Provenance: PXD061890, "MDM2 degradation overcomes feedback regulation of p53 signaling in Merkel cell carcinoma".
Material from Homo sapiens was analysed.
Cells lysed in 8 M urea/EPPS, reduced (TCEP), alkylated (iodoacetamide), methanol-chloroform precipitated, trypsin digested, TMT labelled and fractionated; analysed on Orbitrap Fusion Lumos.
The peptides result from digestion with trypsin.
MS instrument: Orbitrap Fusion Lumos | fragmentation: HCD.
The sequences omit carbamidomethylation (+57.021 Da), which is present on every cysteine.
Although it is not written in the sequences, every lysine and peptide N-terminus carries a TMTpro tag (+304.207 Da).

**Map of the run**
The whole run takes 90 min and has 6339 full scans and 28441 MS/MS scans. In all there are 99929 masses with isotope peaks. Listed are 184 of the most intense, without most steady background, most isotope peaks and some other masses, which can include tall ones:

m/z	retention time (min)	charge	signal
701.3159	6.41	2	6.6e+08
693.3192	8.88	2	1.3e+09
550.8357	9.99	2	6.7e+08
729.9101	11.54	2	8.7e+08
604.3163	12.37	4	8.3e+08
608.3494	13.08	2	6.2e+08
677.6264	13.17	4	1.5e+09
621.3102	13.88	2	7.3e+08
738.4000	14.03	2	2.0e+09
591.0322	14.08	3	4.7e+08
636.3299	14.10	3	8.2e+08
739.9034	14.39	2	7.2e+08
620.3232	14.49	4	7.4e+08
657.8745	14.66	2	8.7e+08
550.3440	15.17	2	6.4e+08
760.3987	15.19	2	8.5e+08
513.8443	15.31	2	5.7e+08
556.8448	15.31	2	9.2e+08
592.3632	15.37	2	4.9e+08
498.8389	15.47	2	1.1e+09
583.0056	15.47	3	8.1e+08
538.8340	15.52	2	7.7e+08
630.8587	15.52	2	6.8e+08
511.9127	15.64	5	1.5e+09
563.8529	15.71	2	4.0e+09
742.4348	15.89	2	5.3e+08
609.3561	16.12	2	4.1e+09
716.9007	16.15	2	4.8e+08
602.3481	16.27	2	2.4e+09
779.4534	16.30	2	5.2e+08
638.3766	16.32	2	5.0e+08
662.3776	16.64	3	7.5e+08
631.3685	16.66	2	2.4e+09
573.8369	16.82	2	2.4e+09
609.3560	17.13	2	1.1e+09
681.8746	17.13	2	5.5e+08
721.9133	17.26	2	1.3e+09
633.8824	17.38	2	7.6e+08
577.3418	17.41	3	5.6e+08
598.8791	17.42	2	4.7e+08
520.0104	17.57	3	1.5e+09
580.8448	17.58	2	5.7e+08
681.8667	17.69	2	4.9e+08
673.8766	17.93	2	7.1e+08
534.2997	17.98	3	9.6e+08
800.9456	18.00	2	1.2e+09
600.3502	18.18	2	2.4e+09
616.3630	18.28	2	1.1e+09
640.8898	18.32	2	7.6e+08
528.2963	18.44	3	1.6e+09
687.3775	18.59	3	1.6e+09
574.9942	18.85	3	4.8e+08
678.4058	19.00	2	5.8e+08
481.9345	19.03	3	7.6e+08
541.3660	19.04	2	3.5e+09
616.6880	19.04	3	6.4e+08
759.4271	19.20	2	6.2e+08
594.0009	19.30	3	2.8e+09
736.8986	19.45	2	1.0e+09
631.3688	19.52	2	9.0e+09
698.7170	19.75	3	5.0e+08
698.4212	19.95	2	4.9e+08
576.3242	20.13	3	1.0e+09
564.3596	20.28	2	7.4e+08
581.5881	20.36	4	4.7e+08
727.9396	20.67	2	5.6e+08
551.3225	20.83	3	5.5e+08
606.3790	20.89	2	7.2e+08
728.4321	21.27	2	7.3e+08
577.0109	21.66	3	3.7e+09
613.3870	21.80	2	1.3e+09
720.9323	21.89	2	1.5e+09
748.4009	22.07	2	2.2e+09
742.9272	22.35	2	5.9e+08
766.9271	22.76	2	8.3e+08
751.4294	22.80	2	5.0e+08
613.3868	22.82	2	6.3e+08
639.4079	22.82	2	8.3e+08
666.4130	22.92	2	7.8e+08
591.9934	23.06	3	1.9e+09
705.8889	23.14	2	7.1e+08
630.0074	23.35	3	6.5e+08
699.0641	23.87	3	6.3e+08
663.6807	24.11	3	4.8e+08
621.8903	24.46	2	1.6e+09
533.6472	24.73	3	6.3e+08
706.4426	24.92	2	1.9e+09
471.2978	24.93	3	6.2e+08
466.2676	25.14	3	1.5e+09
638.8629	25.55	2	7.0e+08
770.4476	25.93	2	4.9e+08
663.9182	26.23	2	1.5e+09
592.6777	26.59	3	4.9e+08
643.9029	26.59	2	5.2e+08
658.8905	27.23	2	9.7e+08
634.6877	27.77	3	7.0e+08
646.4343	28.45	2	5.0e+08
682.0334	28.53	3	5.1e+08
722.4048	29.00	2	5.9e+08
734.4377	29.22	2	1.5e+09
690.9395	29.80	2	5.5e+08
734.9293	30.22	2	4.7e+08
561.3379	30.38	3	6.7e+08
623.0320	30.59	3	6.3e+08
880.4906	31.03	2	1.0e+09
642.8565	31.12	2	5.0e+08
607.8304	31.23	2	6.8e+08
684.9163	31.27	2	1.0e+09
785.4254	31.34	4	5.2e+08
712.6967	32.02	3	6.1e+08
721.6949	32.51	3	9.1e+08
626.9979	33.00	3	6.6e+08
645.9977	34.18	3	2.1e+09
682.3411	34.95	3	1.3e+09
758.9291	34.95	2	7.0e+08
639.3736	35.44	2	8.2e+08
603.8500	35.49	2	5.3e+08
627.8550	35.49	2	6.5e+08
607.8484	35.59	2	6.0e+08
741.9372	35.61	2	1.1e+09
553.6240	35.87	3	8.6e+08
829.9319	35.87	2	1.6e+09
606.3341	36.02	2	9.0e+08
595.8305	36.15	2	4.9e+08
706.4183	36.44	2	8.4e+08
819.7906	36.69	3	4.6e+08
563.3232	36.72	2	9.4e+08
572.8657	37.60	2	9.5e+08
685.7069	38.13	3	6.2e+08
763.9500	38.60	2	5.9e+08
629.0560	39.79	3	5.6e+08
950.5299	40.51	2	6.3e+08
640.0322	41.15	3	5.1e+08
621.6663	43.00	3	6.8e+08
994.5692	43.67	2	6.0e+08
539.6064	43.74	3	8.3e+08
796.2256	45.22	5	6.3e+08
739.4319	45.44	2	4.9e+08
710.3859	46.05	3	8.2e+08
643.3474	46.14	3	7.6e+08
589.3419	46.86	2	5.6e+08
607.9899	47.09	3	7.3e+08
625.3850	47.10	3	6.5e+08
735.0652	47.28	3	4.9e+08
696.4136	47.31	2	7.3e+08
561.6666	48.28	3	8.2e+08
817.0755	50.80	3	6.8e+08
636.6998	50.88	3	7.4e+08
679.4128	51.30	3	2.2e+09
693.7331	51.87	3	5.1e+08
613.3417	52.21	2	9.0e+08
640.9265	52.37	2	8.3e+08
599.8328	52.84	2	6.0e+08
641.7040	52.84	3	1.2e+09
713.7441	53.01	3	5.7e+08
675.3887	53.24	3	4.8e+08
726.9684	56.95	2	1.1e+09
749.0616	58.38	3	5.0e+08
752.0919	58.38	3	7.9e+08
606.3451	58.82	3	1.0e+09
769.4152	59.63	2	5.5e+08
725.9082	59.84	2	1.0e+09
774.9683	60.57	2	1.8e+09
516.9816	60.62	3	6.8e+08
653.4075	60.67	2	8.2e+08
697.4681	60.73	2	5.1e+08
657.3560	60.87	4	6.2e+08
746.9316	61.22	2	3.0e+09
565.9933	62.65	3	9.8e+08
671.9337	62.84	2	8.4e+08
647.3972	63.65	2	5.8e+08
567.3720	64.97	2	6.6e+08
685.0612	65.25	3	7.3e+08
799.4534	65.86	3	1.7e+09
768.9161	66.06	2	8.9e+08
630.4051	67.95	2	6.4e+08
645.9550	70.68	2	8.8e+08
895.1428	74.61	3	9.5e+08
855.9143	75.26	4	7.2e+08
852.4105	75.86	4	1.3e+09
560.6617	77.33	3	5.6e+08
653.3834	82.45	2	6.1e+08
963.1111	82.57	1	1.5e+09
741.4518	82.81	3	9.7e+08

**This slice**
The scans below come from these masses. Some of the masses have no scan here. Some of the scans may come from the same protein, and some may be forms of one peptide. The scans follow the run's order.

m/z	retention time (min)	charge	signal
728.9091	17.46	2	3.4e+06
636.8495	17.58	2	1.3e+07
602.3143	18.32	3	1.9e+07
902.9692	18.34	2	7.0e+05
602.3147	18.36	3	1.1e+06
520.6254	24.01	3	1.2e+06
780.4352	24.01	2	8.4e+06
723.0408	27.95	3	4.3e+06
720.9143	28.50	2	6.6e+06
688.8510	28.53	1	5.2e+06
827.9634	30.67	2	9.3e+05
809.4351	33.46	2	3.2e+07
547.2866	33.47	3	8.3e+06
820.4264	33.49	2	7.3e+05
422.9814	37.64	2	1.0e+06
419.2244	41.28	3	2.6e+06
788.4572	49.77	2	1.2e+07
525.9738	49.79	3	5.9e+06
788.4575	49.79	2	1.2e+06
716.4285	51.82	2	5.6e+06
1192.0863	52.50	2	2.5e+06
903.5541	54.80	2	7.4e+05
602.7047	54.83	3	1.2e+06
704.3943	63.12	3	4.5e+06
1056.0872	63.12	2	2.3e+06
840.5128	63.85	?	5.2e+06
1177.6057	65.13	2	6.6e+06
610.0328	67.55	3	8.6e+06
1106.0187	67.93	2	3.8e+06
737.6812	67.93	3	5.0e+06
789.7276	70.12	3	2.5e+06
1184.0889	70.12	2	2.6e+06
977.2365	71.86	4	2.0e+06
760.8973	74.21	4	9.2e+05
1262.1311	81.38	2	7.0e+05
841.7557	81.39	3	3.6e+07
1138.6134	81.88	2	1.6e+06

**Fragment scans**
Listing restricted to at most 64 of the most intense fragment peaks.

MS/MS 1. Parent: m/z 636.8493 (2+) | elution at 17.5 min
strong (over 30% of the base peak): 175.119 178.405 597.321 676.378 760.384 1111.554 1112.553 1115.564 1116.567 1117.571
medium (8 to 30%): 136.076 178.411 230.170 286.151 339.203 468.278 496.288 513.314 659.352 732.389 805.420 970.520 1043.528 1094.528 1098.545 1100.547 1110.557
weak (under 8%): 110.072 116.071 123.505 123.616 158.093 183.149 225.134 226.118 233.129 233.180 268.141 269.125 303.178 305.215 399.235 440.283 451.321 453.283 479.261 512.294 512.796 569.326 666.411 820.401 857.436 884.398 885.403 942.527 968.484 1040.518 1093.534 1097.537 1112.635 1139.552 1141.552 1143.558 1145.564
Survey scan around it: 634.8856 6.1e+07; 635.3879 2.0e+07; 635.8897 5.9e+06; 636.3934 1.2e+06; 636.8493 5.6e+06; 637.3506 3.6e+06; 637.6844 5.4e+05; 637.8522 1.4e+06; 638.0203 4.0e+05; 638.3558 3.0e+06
Peak labels: 175.119 -> y1 +R, 303.178 -> y2 +Q, 513.314 -> y4 +PI, 676.378 -> y5 +Y, 805.420 -> y6 +E, 468.278 -> b1 +Y, 597.321 -> b2 +E, 760.384 -> b3 +Y, 857.436 -> b4 +P, 970.520 -> b5 +I, 158.093 -> y1-NH3, 286.151 -> y2-NH3, 399.235 -> y3-NH3, 496.288 -> y4-NH3, 659.352 -> y5-NH3, 440.283 -> a1, 569.326 -> a2, 732.389 -> a3, 942.527 -> a5, 339.203 -> internal-PIQ, 136.076 -> imm Y, 305.215 -> intact tag
Likeliest peptide: YEYPIQR [confident]

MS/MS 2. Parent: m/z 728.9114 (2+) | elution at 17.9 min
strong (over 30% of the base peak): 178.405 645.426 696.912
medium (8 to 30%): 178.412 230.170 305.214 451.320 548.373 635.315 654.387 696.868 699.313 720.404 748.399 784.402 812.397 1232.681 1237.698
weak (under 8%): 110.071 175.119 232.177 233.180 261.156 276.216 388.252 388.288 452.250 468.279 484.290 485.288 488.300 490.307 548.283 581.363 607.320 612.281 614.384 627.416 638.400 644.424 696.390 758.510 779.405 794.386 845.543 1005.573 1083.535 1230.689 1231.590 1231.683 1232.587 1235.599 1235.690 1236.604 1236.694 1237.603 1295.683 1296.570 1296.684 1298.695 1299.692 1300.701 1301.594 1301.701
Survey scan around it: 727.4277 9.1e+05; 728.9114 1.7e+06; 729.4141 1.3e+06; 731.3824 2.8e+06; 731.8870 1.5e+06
Peak labels: 451.320 -> y1 +K, 548.373 -> y2 +P, 645.426 -> y3 +P, 758.510 -> y4 +I, 845.543 -> y5 +S, 1005.573 -> y6 +C, 452.250 -> b1 +M[+15.9949], 612.281 -> b2 +C, 699.313 -> b3 +S, 812.397 -> b4 +I, 627.416 -> y3-H2O, 548.283 -> b2-CH4SO, 635.315 -> b3-CH4SO, 748.399 -> b4-CH4SO, 794.386 -> b4-H2O, 784.402 -> a4, 696.912 -> p-CH4SO^2+, 720.404 -> p-NH3^2+, 305.214 -> intact tag
Likeliest peptide: M[+15.9949]CSIPPK [confident]

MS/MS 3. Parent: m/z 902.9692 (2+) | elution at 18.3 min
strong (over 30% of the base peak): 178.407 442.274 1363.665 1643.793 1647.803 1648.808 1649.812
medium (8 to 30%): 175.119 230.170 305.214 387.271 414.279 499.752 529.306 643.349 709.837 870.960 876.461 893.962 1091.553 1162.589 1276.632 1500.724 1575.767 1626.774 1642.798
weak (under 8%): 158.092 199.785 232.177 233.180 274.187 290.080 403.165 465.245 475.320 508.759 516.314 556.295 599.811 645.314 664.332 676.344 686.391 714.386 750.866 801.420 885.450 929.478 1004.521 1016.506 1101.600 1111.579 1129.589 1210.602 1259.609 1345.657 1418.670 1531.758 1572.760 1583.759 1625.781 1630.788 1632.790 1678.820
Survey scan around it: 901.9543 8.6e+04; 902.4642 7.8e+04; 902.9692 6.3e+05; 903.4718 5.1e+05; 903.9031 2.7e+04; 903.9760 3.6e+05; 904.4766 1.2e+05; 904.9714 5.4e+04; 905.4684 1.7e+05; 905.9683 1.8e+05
Peak labels: 175.119 -> y1 +R, 274.187 -> y2 +V, 387.271 -> y3 +I, 516.314 -> y4 +E, 676.344 -> y5 +C, 876.461 -> y7 +SL, 1004.521 -> y8 +Q, 1091.553 -> y9 +S, 1162.589 -> y10 +A, 1276.632 -> y11 +N, 1363.665 -> y12 +S, 442.274 -> b1 +H, 529.306 -> b2 +S, 643.349 -> b3 +N, 714.386 -> b4 +A, 801.420 -> b5 +S, 929.478 -> b6 +Q, 465.245 -> b6^2+, 1016.506 -> b7 +S, 508.759 -> b7^2+, 1129.589 -> b8 +L, 645.314 -> b9^2+ +C, 1418.670 -> b10 +E, 709.837 -> b10^2+, 1531.758 -> b11 +I, 158.092 -> y1-NH3, 1259.609 -> y11-NH3, 1345.657 -> y12-H2O, 499.752 -> b7-H2O^2+, 1111.579 -> b8-H2O, 556.295 -> b8-H2O^2+, 414.279 -> a1, 686.391 -> a4, 1101.600 -> a8, 893.962 -> p-H2O^2+, 290.080 -> internal-CE, 403.165 -> internal-LCE, 305.214 -> intact tag
Likeliest peptide: HSNASQSLCEIVR [confident]

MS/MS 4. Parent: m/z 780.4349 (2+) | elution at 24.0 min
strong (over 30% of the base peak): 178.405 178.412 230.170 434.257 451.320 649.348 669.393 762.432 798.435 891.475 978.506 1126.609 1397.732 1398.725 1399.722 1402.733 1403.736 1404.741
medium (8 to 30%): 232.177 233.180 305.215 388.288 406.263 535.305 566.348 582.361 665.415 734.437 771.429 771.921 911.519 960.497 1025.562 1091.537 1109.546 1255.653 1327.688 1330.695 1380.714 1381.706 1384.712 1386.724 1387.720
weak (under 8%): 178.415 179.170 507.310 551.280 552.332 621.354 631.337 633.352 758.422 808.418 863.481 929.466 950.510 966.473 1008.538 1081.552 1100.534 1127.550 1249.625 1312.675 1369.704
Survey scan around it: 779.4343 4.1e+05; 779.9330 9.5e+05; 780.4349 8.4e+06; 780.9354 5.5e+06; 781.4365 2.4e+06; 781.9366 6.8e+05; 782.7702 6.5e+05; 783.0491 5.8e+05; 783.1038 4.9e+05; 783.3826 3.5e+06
Peak labels: 451.320 -> y1 +K, 582.361 -> y2 +M, 669.393 -> y3 +S, 798.435 -> y4 +E, 911.519 -> y5 +I, 1025.562 -> y6 +N, 1126.609 -> y7 +T, 434.257 -> b1 +E, 535.305 -> b2 +T, 649.348 -> b3 +N, 762.432 -> b4 +I, 891.475 -> b5 +E, 978.506 -> b6 +S, 1109.546 -> b7 +M, 1008.538 -> y6-NH3, 631.337 -> b3-H2O, 960.497 -> b6-H2O, 1091.537 -> b7-H2O, 406.263 -> a1, 507.310 -> a2, 621.354 -> a3, 734.437 -> a4, 863.481 -> a5, 950.510 -> a6, 1081.552 -> a7, 771.429 -> p-H2O^2+, 771.921 -> p-NH3^2+, 305.215 -> intact tag
Likeliest peptide: ETNIESMK [confident]

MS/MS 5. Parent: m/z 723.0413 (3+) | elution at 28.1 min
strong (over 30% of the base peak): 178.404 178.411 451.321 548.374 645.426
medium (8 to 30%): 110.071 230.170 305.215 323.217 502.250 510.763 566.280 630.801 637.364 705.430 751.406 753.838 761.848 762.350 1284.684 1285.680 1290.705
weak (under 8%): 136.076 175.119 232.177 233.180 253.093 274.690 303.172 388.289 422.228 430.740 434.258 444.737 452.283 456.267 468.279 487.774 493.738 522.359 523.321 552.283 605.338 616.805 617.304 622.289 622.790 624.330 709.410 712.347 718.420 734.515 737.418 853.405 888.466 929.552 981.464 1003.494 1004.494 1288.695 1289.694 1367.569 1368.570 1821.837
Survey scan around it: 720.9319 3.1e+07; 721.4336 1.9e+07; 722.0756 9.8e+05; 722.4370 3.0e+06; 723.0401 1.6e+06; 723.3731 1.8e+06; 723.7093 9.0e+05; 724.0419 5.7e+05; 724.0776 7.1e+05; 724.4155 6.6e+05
Peak labels: 451.321 -> y1 +K, 548.374 -> y2 +P, 274.690 -> y2^2+, 645.426 -> y3 +P, 323.217 -> y3^2+, 452.283 -> b1 +F, 523.321 -> b2 +A, 637.364 -> b3 +N, 751.406 -> b4 +N, 888.466 -> b5 +H, 444.737 -> b5^2+, 1003.494 -> b6 +D, 502.250 -> b6^2+, 566.280 -> b7^2+ +Q, 630.801 -> b8^2+ +E, 761.848 -> b10^2+ +FD, 493.738 -> b6-NH3^2+, 622.289 -> b8-NH3^2+, 253.093 -> internal-HD, 110.071 -> imm H, 305.215 -> intact tag, 622.790 -> b8-NH3^2+ isotope, 762.350 -> b10^2+ isotope, 1004.494 -> b6 isotope
Likeliest peptide: FANNHDQEFDPPK [confident]

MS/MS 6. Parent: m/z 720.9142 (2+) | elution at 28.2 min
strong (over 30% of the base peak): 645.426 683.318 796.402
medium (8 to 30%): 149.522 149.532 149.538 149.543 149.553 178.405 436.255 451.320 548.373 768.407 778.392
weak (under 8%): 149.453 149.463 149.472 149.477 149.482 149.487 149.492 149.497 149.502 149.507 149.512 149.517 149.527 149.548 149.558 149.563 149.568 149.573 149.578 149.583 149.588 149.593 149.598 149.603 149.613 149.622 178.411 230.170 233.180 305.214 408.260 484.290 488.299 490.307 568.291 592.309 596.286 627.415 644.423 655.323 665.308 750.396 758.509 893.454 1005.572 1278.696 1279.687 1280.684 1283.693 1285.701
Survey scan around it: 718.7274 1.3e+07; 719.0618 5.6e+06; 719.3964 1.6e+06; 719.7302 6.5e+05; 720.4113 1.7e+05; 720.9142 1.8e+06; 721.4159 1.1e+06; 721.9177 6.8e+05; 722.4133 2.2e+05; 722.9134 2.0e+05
Compared with scan 2, the neutral mass is about 15.99 Da lighter. Shared peaks include that scan's y1, y2, y3, y4 and y6. Shifted by that mass: scan 2's b1 to 436.255, b2 to 596.286, b3 to 683.318, b4 to 796.402.
Peak labels: 451.320 -> y1 +K, 548.373 -> y2 +P, 645.426 -> y3 +P, 758.509 -> y4 +I, 1005.572 -> y6 +CS, 436.255 -> b1 +M, 596.286 -> b2 +C, 683.318 -> b3 +S, 796.402 -> b4 +I, 893.454 -> b5 +P, 627.415 -> y3-H2O, 665.308 -> b3-H2O, 778.392 -> b4-H2O, 408.260 -> a1, 568.291 -> a2, 655.323 -> a3, 768.407 -> a4, 305.214 -> intact tag
Likeliest peptide: MCSIPPK [confident]

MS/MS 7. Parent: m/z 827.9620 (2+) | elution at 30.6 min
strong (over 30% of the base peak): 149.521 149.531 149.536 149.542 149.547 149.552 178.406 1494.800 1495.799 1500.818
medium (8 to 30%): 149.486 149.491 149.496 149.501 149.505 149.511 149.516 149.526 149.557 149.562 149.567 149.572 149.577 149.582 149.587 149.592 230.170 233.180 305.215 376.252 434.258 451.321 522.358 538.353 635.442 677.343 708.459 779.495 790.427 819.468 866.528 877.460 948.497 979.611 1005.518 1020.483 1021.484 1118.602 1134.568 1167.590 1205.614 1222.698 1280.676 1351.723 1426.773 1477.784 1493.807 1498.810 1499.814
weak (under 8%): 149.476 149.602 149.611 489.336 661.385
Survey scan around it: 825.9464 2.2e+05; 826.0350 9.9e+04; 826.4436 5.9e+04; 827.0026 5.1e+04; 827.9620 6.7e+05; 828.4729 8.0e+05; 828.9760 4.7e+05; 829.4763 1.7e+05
Peak labels: 451.321 -> y1 +K, 522.358 -> y2 +A, 635.442 -> y3 +L, 376.252 -> b1 +A, 489.336 -> b2 +L, 661.385 -> b4 +GD, 790.427 -> b5 +E, 1020.483 -> b7 +DD, 305.215 -> intact tag
Likeliest peptide: ALGDEDDLAK [fairly confident]

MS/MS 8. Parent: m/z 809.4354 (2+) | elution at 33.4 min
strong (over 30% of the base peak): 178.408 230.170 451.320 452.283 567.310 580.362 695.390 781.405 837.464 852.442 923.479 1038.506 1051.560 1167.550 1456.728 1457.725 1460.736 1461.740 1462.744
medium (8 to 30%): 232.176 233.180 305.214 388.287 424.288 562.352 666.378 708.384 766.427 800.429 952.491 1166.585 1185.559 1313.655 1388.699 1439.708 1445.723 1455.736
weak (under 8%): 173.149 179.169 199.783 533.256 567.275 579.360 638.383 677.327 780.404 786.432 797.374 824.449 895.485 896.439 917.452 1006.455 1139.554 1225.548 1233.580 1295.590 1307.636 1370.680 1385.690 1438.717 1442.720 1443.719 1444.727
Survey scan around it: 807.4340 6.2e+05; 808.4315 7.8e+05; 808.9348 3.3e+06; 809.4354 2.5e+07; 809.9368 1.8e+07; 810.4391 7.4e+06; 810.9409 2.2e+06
Peak labels: 451.320 -> y1 +K, 580.362 -> y2 +E, 695.390 -> y3 +D, 766.427 -> y4 +A, 837.464 -> y5 +A, 952.491 -> y6 +D, 1051.560 -> y7 +V, 1166.585 -> y8 +D, 452.283 -> b1 +F, 567.310 -> b2 +D, 666.378 -> b3 +V, 781.405 -> b4 +D, 852.442 -> b5 +A, 923.479 -> b6 +A, 1038.506 -> b7 +D, 1167.550 -> b8 +E, 562.352 -> y2-H2O, 424.288 -> a1, 638.383 -> a3, 824.449 -> a5, 895.485 -> a6, 1139.554 -> a8, 800.429 -> p-H2O^2+, 305.214 -> intact tag
Likeliest peptide: FDVDAADEK [confident]

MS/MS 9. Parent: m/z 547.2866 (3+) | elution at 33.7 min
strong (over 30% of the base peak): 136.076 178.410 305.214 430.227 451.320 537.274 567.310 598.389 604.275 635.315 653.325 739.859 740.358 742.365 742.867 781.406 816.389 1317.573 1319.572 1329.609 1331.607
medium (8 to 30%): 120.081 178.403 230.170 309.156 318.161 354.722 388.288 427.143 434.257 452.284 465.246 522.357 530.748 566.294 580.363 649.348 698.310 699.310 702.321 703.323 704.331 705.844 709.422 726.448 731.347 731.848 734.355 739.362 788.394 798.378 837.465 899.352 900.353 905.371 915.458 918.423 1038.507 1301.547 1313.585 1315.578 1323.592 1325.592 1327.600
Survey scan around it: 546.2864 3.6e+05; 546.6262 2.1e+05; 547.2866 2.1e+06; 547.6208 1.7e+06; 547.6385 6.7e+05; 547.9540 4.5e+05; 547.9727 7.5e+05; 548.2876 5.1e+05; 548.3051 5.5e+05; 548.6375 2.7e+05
Against scan 8, this peptide measures about 21.98 Da heavier. The peaks in common include that scan's b1, b2, b4, y1 and y2.
Peak labels: 451.320 -> y1 +K, 580.363 -> y2 +E, 430.227 -> y5^2+ +AAD[+21.9819], 537.274 -> y7^2+ +VD, 452.284 -> b1 +F, 567.310 -> b2 +D, 781.406 -> b4 +VD, 120.081 -> imm F, 305.214 -> intact tag
Likeliest peptide: FDVDAADEK plus a sodium ion in place of a proton (+21.982 Da), site not determined [fairly confident]

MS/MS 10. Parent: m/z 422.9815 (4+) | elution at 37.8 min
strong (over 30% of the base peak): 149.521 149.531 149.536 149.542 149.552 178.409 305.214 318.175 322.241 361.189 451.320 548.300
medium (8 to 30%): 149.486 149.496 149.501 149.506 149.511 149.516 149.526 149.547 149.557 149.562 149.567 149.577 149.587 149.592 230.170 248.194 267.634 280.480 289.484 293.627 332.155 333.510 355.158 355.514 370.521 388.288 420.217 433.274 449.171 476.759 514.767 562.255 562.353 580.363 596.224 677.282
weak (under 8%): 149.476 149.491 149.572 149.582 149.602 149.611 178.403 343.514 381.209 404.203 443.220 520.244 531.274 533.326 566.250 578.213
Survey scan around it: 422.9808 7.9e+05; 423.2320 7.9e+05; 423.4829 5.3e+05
Peak labels: -
Likeliest peptide: no peptide assigned

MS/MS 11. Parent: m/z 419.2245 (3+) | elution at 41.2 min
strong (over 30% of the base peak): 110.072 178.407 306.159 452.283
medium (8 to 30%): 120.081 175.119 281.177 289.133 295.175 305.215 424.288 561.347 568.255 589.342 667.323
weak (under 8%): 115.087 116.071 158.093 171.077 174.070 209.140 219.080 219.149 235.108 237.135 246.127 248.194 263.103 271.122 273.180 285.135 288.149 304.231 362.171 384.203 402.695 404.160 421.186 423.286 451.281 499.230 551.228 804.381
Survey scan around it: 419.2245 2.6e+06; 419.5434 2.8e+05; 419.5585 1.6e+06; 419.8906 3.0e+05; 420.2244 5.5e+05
Peak labels: 175.119 -> y1 +R, 306.159 -> y2 +M, 421.186 -> y3 +D, 568.255 -> y4 +F, 667.323 -> y5 +V, 804.381 -> y6 +H, 402.695 -> y6^2+, 452.283 -> b1 +F, 589.342 -> b2 +H, 295.175 -> b2^2+, 158.093 -> y1-NH3, 288.149 -> y2-H2O, 289.133 -> y2-NH3, 404.160 -> y3-NH3, 551.228 -> y4-NH3, 424.288 -> a1, 561.347 -> a2, 209.140 -> internal-HV-CO, 235.108 -> internal-FD-CO, 237.135 -> internal-HV, 263.103 -> internal-FD, 362.171 -> internal-VFD, 384.203 -> internal-HVF, 499.230 -> internal-HVFD, 110.072 -> imm H, 120.081 -> imm F, 305.215 -> intact tag
Likeliest peptide: FHVFDMR [confident]

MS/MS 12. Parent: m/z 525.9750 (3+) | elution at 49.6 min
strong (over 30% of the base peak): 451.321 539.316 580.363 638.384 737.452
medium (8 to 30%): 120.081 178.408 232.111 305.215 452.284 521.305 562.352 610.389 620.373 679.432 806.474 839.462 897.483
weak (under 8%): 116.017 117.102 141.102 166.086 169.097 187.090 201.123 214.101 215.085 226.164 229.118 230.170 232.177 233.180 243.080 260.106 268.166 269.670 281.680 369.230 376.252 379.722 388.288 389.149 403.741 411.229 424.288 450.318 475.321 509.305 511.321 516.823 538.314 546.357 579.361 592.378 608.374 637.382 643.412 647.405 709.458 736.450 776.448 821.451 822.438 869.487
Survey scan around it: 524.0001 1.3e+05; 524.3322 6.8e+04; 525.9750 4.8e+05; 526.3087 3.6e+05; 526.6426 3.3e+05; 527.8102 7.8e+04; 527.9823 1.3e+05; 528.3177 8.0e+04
Peak labels: 451.321 -> y1 +K, 226.164 -> y1^2+, 580.363 -> y2 +E, 679.432 -> y3 +V, 839.462 -> y4 +C, 452.284 -> b1 +F, 539.316 -> b2 +S, 638.384 -> b3 +V, 737.452 -> b4 +V, 897.483 -> b5 +C, 562.352 -> y2-H2O, 281.680 -> y2-H2O^2+, 821.451 -> y4-H2O, 822.438 -> y4-NH3, 411.229 -> y4-H2O^2+, 521.305 -> b2-H2O, 620.373 -> b3-H2O, 424.288 -> a1, 511.321 -> a2, 610.389 -> a3, 709.458 -> a4, 869.487 -> a5, 201.123 -> internal-VE-CO, 229.118 -> internal-VE, 232.111 -> internal-VC-CO, 260.106 -> internal-VC, 389.149 -> internal-CVE, 120.081 -> imm F, 305.215 -> intact tag
Likeliest peptide: FSVVCVEK [confident]

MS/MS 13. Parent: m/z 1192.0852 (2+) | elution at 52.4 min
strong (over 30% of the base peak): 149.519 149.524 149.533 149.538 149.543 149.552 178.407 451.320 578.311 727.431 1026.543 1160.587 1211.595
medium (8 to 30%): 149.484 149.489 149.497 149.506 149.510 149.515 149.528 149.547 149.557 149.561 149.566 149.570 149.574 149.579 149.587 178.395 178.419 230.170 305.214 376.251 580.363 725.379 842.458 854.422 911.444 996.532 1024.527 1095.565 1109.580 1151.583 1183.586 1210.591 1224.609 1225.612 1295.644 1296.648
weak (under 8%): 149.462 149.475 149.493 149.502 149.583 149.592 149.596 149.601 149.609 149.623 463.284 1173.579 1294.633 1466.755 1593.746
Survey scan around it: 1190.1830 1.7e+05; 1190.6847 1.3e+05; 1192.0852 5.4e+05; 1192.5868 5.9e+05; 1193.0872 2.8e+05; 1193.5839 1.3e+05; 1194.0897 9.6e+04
Peak labels: 451.320 -> y1 +K, 580.363 -> y2 +E, 727.431 -> y3 +F, 842.458 -> y4 +D, 1026.543 -> y6 +PS, 1173.579 -> y7 +M[+15.9949], 376.251 -> b1 +A, 463.284 -> b2 +S, 578.311 -> b3 +D, 725.379 -> b4 +F, 854.422 -> b5 +E, 911.444 -> b6 +G, 1024.527 -> b7 +I, 1095.565 -> b8 +A, 1210.591 -> b9 +D, 1109.580 -> y7-CH4SO, 1224.609 -> y8-CH4SO, 1295.644 -> y9-CH4SO, 996.532 -> a7, 305.214 -> intact tag, 1211.595 -> b9 isotope, 1225.612 -> y8-CH4SO isotope, 1296.648 -> y9-CH4SO isotope
Likeliest peptide: ASDFEGIADM[+15.9949]PSDFEK [confident]

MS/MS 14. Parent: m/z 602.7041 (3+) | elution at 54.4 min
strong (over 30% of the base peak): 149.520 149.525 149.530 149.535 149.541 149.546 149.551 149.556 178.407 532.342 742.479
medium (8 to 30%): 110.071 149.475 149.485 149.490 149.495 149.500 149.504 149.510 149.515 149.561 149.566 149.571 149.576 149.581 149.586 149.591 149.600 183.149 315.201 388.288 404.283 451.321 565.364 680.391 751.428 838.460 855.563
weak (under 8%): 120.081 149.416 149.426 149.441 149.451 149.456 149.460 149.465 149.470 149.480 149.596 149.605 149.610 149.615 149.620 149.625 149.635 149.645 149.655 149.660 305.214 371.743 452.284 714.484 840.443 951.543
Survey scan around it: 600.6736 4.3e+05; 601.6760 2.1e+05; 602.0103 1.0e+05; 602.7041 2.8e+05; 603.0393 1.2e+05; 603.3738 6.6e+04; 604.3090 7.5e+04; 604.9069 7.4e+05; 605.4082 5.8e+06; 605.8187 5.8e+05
Peak labels: 451.321 -> y1 +K, 565.364 -> y2 +N, 680.391 -> y3 +D, 751.428 -> y4 +A, 838.460 -> y5 +S, 951.543 -> y6 +I, 404.283 -> b1 +V, 532.342 -> b2 +Q, 742.479 -> b4 +PL, 855.563 -> b5 +L, 714.484 -> a4, 452.284 -> internal-QPLL, 305.214 -> intact tag
Likeliest peptide: VQPLLISADNK [confident]

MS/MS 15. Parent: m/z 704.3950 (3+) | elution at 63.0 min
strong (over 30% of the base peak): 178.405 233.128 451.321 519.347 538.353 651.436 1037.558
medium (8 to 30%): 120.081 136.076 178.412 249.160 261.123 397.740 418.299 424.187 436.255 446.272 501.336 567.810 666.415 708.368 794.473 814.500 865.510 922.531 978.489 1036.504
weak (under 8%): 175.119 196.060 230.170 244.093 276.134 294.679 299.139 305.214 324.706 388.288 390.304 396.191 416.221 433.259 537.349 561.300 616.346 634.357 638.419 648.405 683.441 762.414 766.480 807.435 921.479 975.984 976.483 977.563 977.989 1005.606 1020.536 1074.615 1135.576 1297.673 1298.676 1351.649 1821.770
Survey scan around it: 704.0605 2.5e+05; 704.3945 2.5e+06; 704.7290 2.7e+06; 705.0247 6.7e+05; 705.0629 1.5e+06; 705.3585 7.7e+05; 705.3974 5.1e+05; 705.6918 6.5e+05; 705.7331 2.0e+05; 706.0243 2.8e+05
Peak labels: 451.321 -> y1 +K, 538.353 -> y2 +S, 651.436 -> y3 +I, 814.500 -> y4 +Y, 977.563 -> y5 +Y, 1074.615 -> y6 +P, 418.299 -> b1 +L, 519.347 -> b2 +T, 666.415 -> b3 +F, 794.473 -> b4 +Q, 865.510 -> b5 +A, 922.531 -> b6 +G, 1037.558 -> b7 +D, 1297.673 -> b9 +PY, 501.336 -> b2-H2O, 648.405 -> b3-H2O, 1020.536 -> b7-NH3, 390.304 -> a1, 638.419 -> a3, 766.480 -> a4, 233.128 -> internal-PY-CO, 244.093 -> internal-AGD, 261.123 -> internal-PY, 276.134 -> internal-FQ, 424.187 -> internal-PYY, 120.081 -> imm F, 136.076 -> imm Y, 305.214 -> intact tag, 1298.676 -> b9 isotope
Likeliest peptide: LTFQAGDPYYISK [confident]

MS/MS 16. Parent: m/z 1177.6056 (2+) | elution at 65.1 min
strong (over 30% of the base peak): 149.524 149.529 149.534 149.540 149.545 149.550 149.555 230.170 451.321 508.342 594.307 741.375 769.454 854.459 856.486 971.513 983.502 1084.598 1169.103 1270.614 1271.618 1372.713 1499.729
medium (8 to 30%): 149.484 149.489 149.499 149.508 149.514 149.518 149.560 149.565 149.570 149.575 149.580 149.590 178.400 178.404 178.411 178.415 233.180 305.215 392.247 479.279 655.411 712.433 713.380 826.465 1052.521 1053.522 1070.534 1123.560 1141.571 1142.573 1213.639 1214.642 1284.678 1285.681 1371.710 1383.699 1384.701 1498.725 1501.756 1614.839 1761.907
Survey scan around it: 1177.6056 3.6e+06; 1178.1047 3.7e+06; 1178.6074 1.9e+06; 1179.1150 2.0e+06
Peak labels: 451.321 -> y1 +K, 508.342 -> y2 +G, 655.411 -> y3 +F, 712.433 -> y4 +G, 769.454 -> y5 +G, 856.486 -> y6 +S, 971.513 -> y7 +D, 1084.598 -> y8 +L, 1213.639 -> y9 +E, 1284.678 -> y10 +A, 1371.710 -> y11 +S, 392.247 -> b1 +S, 479.279 -> b2 +S, 594.307 -> b3 +D, 741.375 -> b4 +F, 854.459 -> b5 +L, 983.502 -> b6 +E, 1070.534 -> b7 +S, 1141.571 -> b8 +A, 1270.614 -> b9 +E, 1383.699 -> b10 +L, 1498.725 -> b11 +D, 1052.521 -> b7-H2O, 1123.560 -> b8-H2O, 713.380 -> a4, 826.465 -> a5, 1169.103 -> p-NH3^2+, 305.215 -> intact tag, 1053.522 -> b7-H2O isotope, 1142.573 -> b8 isotope, 1214.642 -> y9 isotope, 1271.618 -> b9 isotope, 1285.681 -> y10 isotope, 1372.713 -> y11 isotope, 1384.701 -> b10 isotope
Likeliest peptide: SSDFLESAELDSGGFGK [confident]

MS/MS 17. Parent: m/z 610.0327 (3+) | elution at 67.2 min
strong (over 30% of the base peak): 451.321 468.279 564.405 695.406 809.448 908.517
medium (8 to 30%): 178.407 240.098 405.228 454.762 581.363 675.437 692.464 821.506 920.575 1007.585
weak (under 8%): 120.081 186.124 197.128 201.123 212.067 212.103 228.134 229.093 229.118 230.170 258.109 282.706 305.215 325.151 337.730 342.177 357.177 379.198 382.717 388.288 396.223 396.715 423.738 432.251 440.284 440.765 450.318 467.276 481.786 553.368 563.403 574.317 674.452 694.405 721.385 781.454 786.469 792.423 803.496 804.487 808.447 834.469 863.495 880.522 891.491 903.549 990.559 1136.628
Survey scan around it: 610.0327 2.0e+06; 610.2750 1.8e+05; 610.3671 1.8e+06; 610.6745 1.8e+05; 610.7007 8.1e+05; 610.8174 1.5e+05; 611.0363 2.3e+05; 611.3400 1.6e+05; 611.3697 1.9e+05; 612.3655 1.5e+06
Peak labels: 451.321 -> y1 +K, 564.405 -> y2 +L, 282.706 -> y2^2+, 692.464 -> y3 +Q, 821.506 -> y4 +E, 920.575 -> y5 +V, 468.279 -> b1 +Y, 581.363 -> b2 +L, 695.406 -> b3 +N, 809.448 -> b4 +N, 908.517 -> b5 +V, 1007.585 -> b6 +V, 1136.628 -> b7 +E, 674.452 -> y3-H2O, 675.437 -> y3-NH3, 803.496 -> y4-H2O, 804.487 -> y4-NH3, 903.549 -> y5-NH3, 792.423 -> b4-NH3, 891.491 -> b5-NH3, 990.559 -> b6-NH3, 440.284 -> a1, 553.368 -> a2, 781.454 -> a4, 880.522 -> a5, 201.123 -> internal-VE-CO, 228.134 -> internal-LN, 229.093 -> internal-NN, 229.118 -> internal-VE, 240.098 -> internal-EQ-H2O, 258.109 -> internal-EQ, 342.177 -> internal-LNN, 357.177 -> internal-VEQ, 305.215 -> intact tag
Likeliest peptide: YLNNVVEQLK [confident]

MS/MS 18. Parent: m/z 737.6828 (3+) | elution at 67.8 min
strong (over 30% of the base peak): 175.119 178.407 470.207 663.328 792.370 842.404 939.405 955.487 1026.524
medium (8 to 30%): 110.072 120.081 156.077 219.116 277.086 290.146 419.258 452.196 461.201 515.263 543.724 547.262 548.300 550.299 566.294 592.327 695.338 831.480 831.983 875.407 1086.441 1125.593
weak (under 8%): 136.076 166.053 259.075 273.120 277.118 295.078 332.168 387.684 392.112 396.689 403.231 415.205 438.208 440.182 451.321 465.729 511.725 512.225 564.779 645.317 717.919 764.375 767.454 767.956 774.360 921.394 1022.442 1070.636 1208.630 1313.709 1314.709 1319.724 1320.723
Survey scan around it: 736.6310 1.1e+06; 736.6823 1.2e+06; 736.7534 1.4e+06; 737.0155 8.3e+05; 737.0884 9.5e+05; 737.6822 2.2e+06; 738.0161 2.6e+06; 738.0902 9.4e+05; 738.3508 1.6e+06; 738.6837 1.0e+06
Peak labels: 175.119 -> y1 +R, 290.146 -> y2 +D, 403.231 -> y3 +I, 566.294 -> y4 +Y, 695.338 -> y5 +E, 842.404 -> y6 +F, 955.487 -> y7 +I, 1026.524 -> y8 +A, 1125.593 -> y9 +V, 419.258 -> b1 +N, 548.300 -> b2 +E, 663.328 -> b3 +D, 792.370 -> b4 +E, 939.405 -> b5 +M[+15.9949], 1086.441 -> b6 +M[+15.9949], 273.120 -> y2-NH3, 1208.630 -> y10-CH4SO, 645.317 -> b3-H2O, 774.360 -> b4-H2O, 875.407 -> b5-CH4SO, 921.394 -> b5-H2O, 1022.442 -> b6-CH4SO, 764.375 -> a4, 259.075 -> internal-EM[+15.9949]-H2O, 277.086 -> internal-EM[+15.9949], 277.118 -> internal-FE, 295.078 -> internal-M[+15.9949]M[+15.9949], 392.112 -> internal-DEM[+15.9949], 440.182 -> internal-FEY, 120.081 -> imm F, 136.076 -> imm Y
Likeliest peptide: NEDEM[+15.9949]M[+15.9949]VAIFEYIDR [confident]

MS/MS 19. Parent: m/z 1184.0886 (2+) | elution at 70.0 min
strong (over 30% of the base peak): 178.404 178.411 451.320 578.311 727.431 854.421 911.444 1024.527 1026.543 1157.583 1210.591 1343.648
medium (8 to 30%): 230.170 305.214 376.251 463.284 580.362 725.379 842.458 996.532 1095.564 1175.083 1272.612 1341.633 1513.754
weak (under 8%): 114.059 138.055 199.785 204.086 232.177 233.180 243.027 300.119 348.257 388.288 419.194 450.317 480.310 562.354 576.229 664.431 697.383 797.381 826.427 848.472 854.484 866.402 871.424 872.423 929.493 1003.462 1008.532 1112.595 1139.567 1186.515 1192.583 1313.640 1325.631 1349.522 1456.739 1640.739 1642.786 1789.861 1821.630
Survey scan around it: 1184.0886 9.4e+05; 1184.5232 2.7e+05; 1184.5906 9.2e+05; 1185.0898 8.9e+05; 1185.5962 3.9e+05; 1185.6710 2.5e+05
Against scan 13, this peptide measures about 15.99 Da lighter. Shared peaks include that scan's b7, b8, b9, y1, y2, y3, y4 and y6. Moved by the same mass: that scan's y7 to 1157.583.
Peak labels: 451.320 -> y1 +K, 580.362 -> y2 +E, 727.431 -> y3 +F, 842.458 -> y4 +D, 929.493 -> y5 +S, 1026.543 -> y6 +P, 1157.583 -> y7 +M, 1272.612 -> y8 +D, 1343.648 -> y9 +A, 1456.739 -> y10 +I, 1513.754 -> y11 +G, 1642.786 -> y12 +E, 1789.861 -> y13 +F, 376.251 -> b1 +A, 463.284 -> b2 +S, 578.311 -> b3 +D, 725.379 -> b4 +F, 854.421 -> b5 +E, 911.444 -> b6 +G, 1024.527 -> b7 +I, 1095.564 -> b8 +A, 1210.591 -> b9 +D, 1341.633 -> b10 +M, 1640.739 -> b13 +PSD, 562.354 -> y2-H2O, 1008.532 -> y6-H2O, 1139.567 -> y7-H2O, 1325.631 -> y9-H2O, 1192.583 -> b9-H2O, 348.257 -> a1, 697.383 -> a4, 826.427 -> a5, 996.532 -> a7, 1313.640 -> a10, 1175.083 -> p-H2O^2+, 300.119 -> internal-PSD, 576.229 -> internal-PSDFE, 305.214 -> intact tag
Likeliest peptide: ASDFEGIADMPSDFEK [confident]

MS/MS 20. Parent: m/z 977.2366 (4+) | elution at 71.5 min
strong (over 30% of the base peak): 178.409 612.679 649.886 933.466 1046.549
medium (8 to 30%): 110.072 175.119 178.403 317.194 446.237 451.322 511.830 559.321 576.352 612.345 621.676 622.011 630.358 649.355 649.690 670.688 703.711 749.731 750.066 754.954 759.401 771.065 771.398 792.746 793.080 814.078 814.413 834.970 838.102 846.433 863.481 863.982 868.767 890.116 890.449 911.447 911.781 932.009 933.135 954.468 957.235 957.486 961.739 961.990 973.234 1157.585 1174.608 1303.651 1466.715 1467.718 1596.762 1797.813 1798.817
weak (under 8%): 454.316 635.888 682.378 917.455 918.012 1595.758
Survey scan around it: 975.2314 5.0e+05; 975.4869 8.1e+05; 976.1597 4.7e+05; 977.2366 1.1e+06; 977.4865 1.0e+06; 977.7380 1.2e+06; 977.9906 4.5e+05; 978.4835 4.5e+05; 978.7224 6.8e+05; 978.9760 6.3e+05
Peak labels: 175.119 -> y1 +R, 317.194 -> y3 +AA, 446.237 -> y4 +E, 559.321 -> y5 +L, 630.358 -> y6 +A, 759.401 -> y7 +E, 846.433 -> y8 +S, 933.466 -> y9 +S, 1046.549 -> y10 +L, 1174.608 -> y11 +Q, 1303.651 -> y12 +E, 1466.715 -> y13 +Y, 1595.758 -> y14 +E, 1797.813 -> y16 +SD, 454.316 -> b3^2+ +AKV, 511.830 -> b4^2+ +D, 576.352 -> b5^2+ +E, 649.886 -> b6^2+ +F, 754.954 -> b8^2+ +PL, 834.970 -> b9^2+ +C, 863.481 -> b10^2+ +G, 932.009 -> b11^2+ +H, 621.676 -> b11^3+, 670.688 -> b12^3+ +M[+15.9949], 703.711 -> b13^3+ +V, 771.065 -> b15^3+ +SD, 814.078 -> b16^3+ +E, 911.447 -> b18^3+ +YE, 612.345 -> y6-H2O, 1157.585 -> y11-NH3, 110.072 -> imm H, 622.011 -> b11^3+ isotope, 771.398 -> b15^3+ isotope, 814.413 -> b16^3+ isotope, 863.982 -> b10^2+ isotope, 911.781 -> b18^3+ isotope, 1467.718 -> y13 isotope, 1596.762 -> y14 isotope, 1798.817 -> y16 isotope
Likeliest peptide: AKVDEFPLCGHM[+15.9949]VSDEYEQLSSEALEAAR [confident]

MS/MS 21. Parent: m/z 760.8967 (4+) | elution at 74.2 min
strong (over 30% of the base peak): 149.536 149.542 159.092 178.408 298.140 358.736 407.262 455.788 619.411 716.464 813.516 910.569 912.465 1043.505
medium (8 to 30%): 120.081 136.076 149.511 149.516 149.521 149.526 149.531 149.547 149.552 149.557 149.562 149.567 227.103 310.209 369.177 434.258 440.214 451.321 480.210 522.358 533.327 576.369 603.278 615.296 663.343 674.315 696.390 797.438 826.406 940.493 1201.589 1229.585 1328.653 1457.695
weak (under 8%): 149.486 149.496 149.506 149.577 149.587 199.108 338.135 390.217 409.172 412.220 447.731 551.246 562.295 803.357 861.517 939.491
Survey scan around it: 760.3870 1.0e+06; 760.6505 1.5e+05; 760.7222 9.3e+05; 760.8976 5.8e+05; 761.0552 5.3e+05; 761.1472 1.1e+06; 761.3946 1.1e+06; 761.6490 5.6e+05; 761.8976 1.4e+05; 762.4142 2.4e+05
Peak labels: 451.321 -> y1 +K, 522.358 -> y2 +A, 619.411 -> y3 +P, 310.209 -> y3^2+, 716.464 -> y4 +P, 358.736 -> y4^2+, 813.516 -> y5 +P, 407.262 -> y5^2+, 910.569 -> y6 +P, 455.788 -> y6^2+, 434.258 -> b1 +E, 533.327 -> b2 +V, 696.390 -> b3 +Y, 797.438 -> b4 +T, 912.465 -> b5 +D, 1043.505 -> b6 +M, 1229.585 -> b7 +W, 1328.653 -> b8 +V, 1457.695 -> b9 +E, 1201.589 -> a7, 199.108 -> internal-EP-CO, 227.103 -> internal-EP, 298.140 -> internal-PEA, 369.177 -> internal-PEAA, 440.214 -> internal-PEAAA, 603.278 -> internal-PEAAAY, 136.076 -> imm Y, 159.092 -> imm W
Likeliest peptide: EVYTDMWVEPEAAAYAPPPPAK [confident]

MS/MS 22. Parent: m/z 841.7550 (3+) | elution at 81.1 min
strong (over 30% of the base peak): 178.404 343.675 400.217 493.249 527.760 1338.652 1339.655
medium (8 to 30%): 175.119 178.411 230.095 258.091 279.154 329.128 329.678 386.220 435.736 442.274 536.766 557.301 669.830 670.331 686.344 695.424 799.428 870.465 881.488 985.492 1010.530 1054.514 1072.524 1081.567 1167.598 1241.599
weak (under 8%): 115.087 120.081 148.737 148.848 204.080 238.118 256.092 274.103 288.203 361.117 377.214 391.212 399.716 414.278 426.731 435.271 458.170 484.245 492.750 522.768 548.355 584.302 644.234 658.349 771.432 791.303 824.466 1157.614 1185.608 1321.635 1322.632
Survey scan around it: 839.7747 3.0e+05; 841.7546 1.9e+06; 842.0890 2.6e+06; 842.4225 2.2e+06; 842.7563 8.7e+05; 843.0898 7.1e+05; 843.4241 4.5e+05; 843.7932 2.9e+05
Peak labels: 175.119 -> y1 +R, 288.203 -> y2 +L, 435.271 -> y3 +F, 548.355 -> y4 +I, 695.424 -> y5 +F, 824.466 -> y6 +E, 881.488 -> y7 +G, 1010.530 -> y8 +E, 1081.567 -> y9 +A, 1241.599 -> y10 +C, 1338.652 -> y11 +P, 669.830 -> y11^2+, 442.274 -> b1 +H, 557.301 -> b2 +D, 279.154 -> b2^2+, 686.344 -> b3 +E, 343.675 -> b3^2+, 799.428 -> b4 +L, 400.217 -> b4^2+, 870.465 -> b5 +A, 435.736 -> b5^2+, 985.492 -> b6 +D, 493.249 -> b6^2+, 1072.524 -> b7 +S, 536.766 -> b7^2+, 1185.608 -> b8 +L, 1321.635 -> y11-NH3, 391.212 -> b4-H2O^2+, 426.731 -> b5-H2O^2+, 484.245 -> b6-H2O^2+, 1054.514 -> b7-H2O, 527.760 -> b7-H2O^2+, 1167.598 -> b8-H2O, 584.302 -> b8-H2O^2+, 414.278 -> a1, 658.349 -> a3, 771.432 -> a4, 1157.614 -> a8, 230.095 -> internal-PC-CO, 256.092 -> internal-ADS-H2O, 258.091 -> internal-PC, 274.103 -> internal-ADS, 329.128 -> internal-PCA, 361.117 -> internal-CAE, 458.170 -> internal-PCAE, 644.234 -> internal-PCAEGE, 120.081 -> imm F, 670.331 -> y11^2+ isotope, 1322.632 -> y11-NH3 isotope, 1339.655 -> y11 isotope
Likeliest peptide: HDELADSLPCAEGEFIFLR [confident]

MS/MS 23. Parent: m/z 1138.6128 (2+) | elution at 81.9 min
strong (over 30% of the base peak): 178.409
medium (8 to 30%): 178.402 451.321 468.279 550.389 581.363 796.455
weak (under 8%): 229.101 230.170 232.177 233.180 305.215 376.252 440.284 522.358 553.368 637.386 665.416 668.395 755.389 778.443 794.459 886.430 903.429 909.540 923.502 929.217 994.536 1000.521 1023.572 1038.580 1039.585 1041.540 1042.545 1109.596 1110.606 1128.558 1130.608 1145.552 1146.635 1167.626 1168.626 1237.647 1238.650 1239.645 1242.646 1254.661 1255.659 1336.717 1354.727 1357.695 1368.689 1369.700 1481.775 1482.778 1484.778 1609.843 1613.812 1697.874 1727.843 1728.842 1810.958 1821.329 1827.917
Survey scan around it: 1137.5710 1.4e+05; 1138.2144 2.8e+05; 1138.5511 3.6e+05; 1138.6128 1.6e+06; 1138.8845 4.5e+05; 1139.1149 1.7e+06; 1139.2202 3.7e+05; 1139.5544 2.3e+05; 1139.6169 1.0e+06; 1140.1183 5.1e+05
Peak labels: 451.321 -> y1 +K, 550.389 -> y2 +V, 665.416 -> y3 +D, 794.459 -> y4 +E, 923.502 -> y5 +E, 1109.596 -> y7 +SV, 1238.650 -> y8 +E, 468.279 -> b1 +Y, 581.363 -> b2 +L, 668.395 -> b3 +S, 796.455 -> b4 +Q, 909.540 -> b5 +L, 1038.580 -> b6 +E, 1167.626 -> b7 +E, 1254.661 -> b8 +S, 1482.778 -> b10 +VE, 778.443 -> b4-H2O, 440.284 -> a1, 553.368 -> a2, 305.215 -> intact tag, 1039.585 -> b6 isotope, 1168.626 -> b7 isotope, 1239.645 -> y8 isotope
Likeliest peptide: YLSQLEESVEEDVK [confident]

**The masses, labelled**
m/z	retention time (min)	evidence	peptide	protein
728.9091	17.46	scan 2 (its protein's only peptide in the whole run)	M[+15.9949]CSIPPK	CARHSP1 (rests on one peptide)
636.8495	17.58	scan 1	YEYPIQR	DNAAF10
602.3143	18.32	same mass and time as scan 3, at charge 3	HSNASQSLCEIVR	PPP6R3
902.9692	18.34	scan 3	HSNASQSLCEIVR	PPP6R3
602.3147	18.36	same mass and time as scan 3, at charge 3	HSNASQSLCEIVR	PPP6R3
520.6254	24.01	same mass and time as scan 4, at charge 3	ETNIESMK	DNMT3A
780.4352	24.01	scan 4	ETNIESMK	DNMT3A
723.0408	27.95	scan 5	FANNHDQEFDPPK	DNMT3A
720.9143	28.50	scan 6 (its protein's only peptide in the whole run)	MCSIPPK	CARHSP1 (rests on one peptide)
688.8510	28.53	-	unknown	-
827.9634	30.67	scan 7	ALGDEDDLAK	MTMR12
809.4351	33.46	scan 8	FDVDAADEK	XRN2
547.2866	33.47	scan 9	FDVDAADEK plus a sodium ion in place of a proton (+21.982 Da), site not determined	XRN2
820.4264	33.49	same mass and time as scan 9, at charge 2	FDVDAADEK with a sodium ion in place of a proton (+21.982 Da); the site is not settled	XRN2
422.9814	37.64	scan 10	unknown	-
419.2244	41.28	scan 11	FHVFDMR	DNAAF10
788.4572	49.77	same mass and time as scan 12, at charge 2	FSVVCVEK	DNMT3A
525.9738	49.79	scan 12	FSVVCVEK	DNMT3A
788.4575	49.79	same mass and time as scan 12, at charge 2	FSVVCVEK	DNMT3A
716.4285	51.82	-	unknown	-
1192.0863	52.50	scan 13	ASDFEGIADM[+15.9949]PSDFEK	XRN2
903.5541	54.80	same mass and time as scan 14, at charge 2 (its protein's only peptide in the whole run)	VQPLLISADNK	PHF21B (rests on one peptide)
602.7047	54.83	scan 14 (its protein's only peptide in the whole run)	VQPLLISADNK	PHF21B (rests on one peptide)
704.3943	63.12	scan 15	LTFQAGDPYYISK	DNMT3A
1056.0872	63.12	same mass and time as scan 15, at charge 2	LTFQAGDPYYISK	DNMT3A
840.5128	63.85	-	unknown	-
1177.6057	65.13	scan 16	SSDFLESAELDSGGFGK	RIPK1
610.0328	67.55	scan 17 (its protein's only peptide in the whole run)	YLNNVVEQLK	MAD2L1 (rests on one peptide)
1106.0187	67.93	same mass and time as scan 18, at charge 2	NEDEM[+15.9949]M[+15.9949]VAIFEYIDR	XRN2
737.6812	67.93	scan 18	NEDEM[+15.9949]M[+15.9949]VAIFEYIDR	XRN2
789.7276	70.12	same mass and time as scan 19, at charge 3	ASDFEGIADMPSDFEK	XRN2
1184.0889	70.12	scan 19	ASDFEGIADMPSDFEK	XRN2
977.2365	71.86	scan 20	AKVDEFPLCGHM[+15.9949]VSDEYEQLSSEALEAAR	RPL10
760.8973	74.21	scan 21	EVYTDMWVEPEAAAYAPPPPAK	DNMT3A
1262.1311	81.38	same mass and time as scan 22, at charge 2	HDELADSLPCAEGEFIFLR	XRN2
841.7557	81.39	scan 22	HDELADSLPCAEGEFIFLR	XRN2
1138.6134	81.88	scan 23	YLSQLEESVEEDVK	RIPK1

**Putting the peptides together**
- Scans 1 and 11: 2 peptides of Dynein axonemal assembly factor 10 (DNAAF10, Q96MX6). These scans cover residues 236-242 and 289-295 of its 357 residues.
- Scans 4, 5, 12, 15 and 21: 5 peptides of DNA (cytosine-5)-methyltransferase 3A (DNMT3A, Q9Y6K1). These scans cover residues 155-162, 188-200, 336-343, 434-455 and 609-621 of its 912 residues.
- Scans 8, 9, 13, 18, 19 and 22: 4 peptides of 5'-3' exoribonuclease 2 (XRN2, Q9H0D6). These scans cover residues 73-87, 287-305, 525-533 and 572-587 of its 950 residues.
- Scans 16 and 23: 2 peptides of Receptor-interacting serine/threonine-protein kinase 1 (RIPK1, Q13546). These scans cover residues 14-30 and 289-302 of its 671 residues.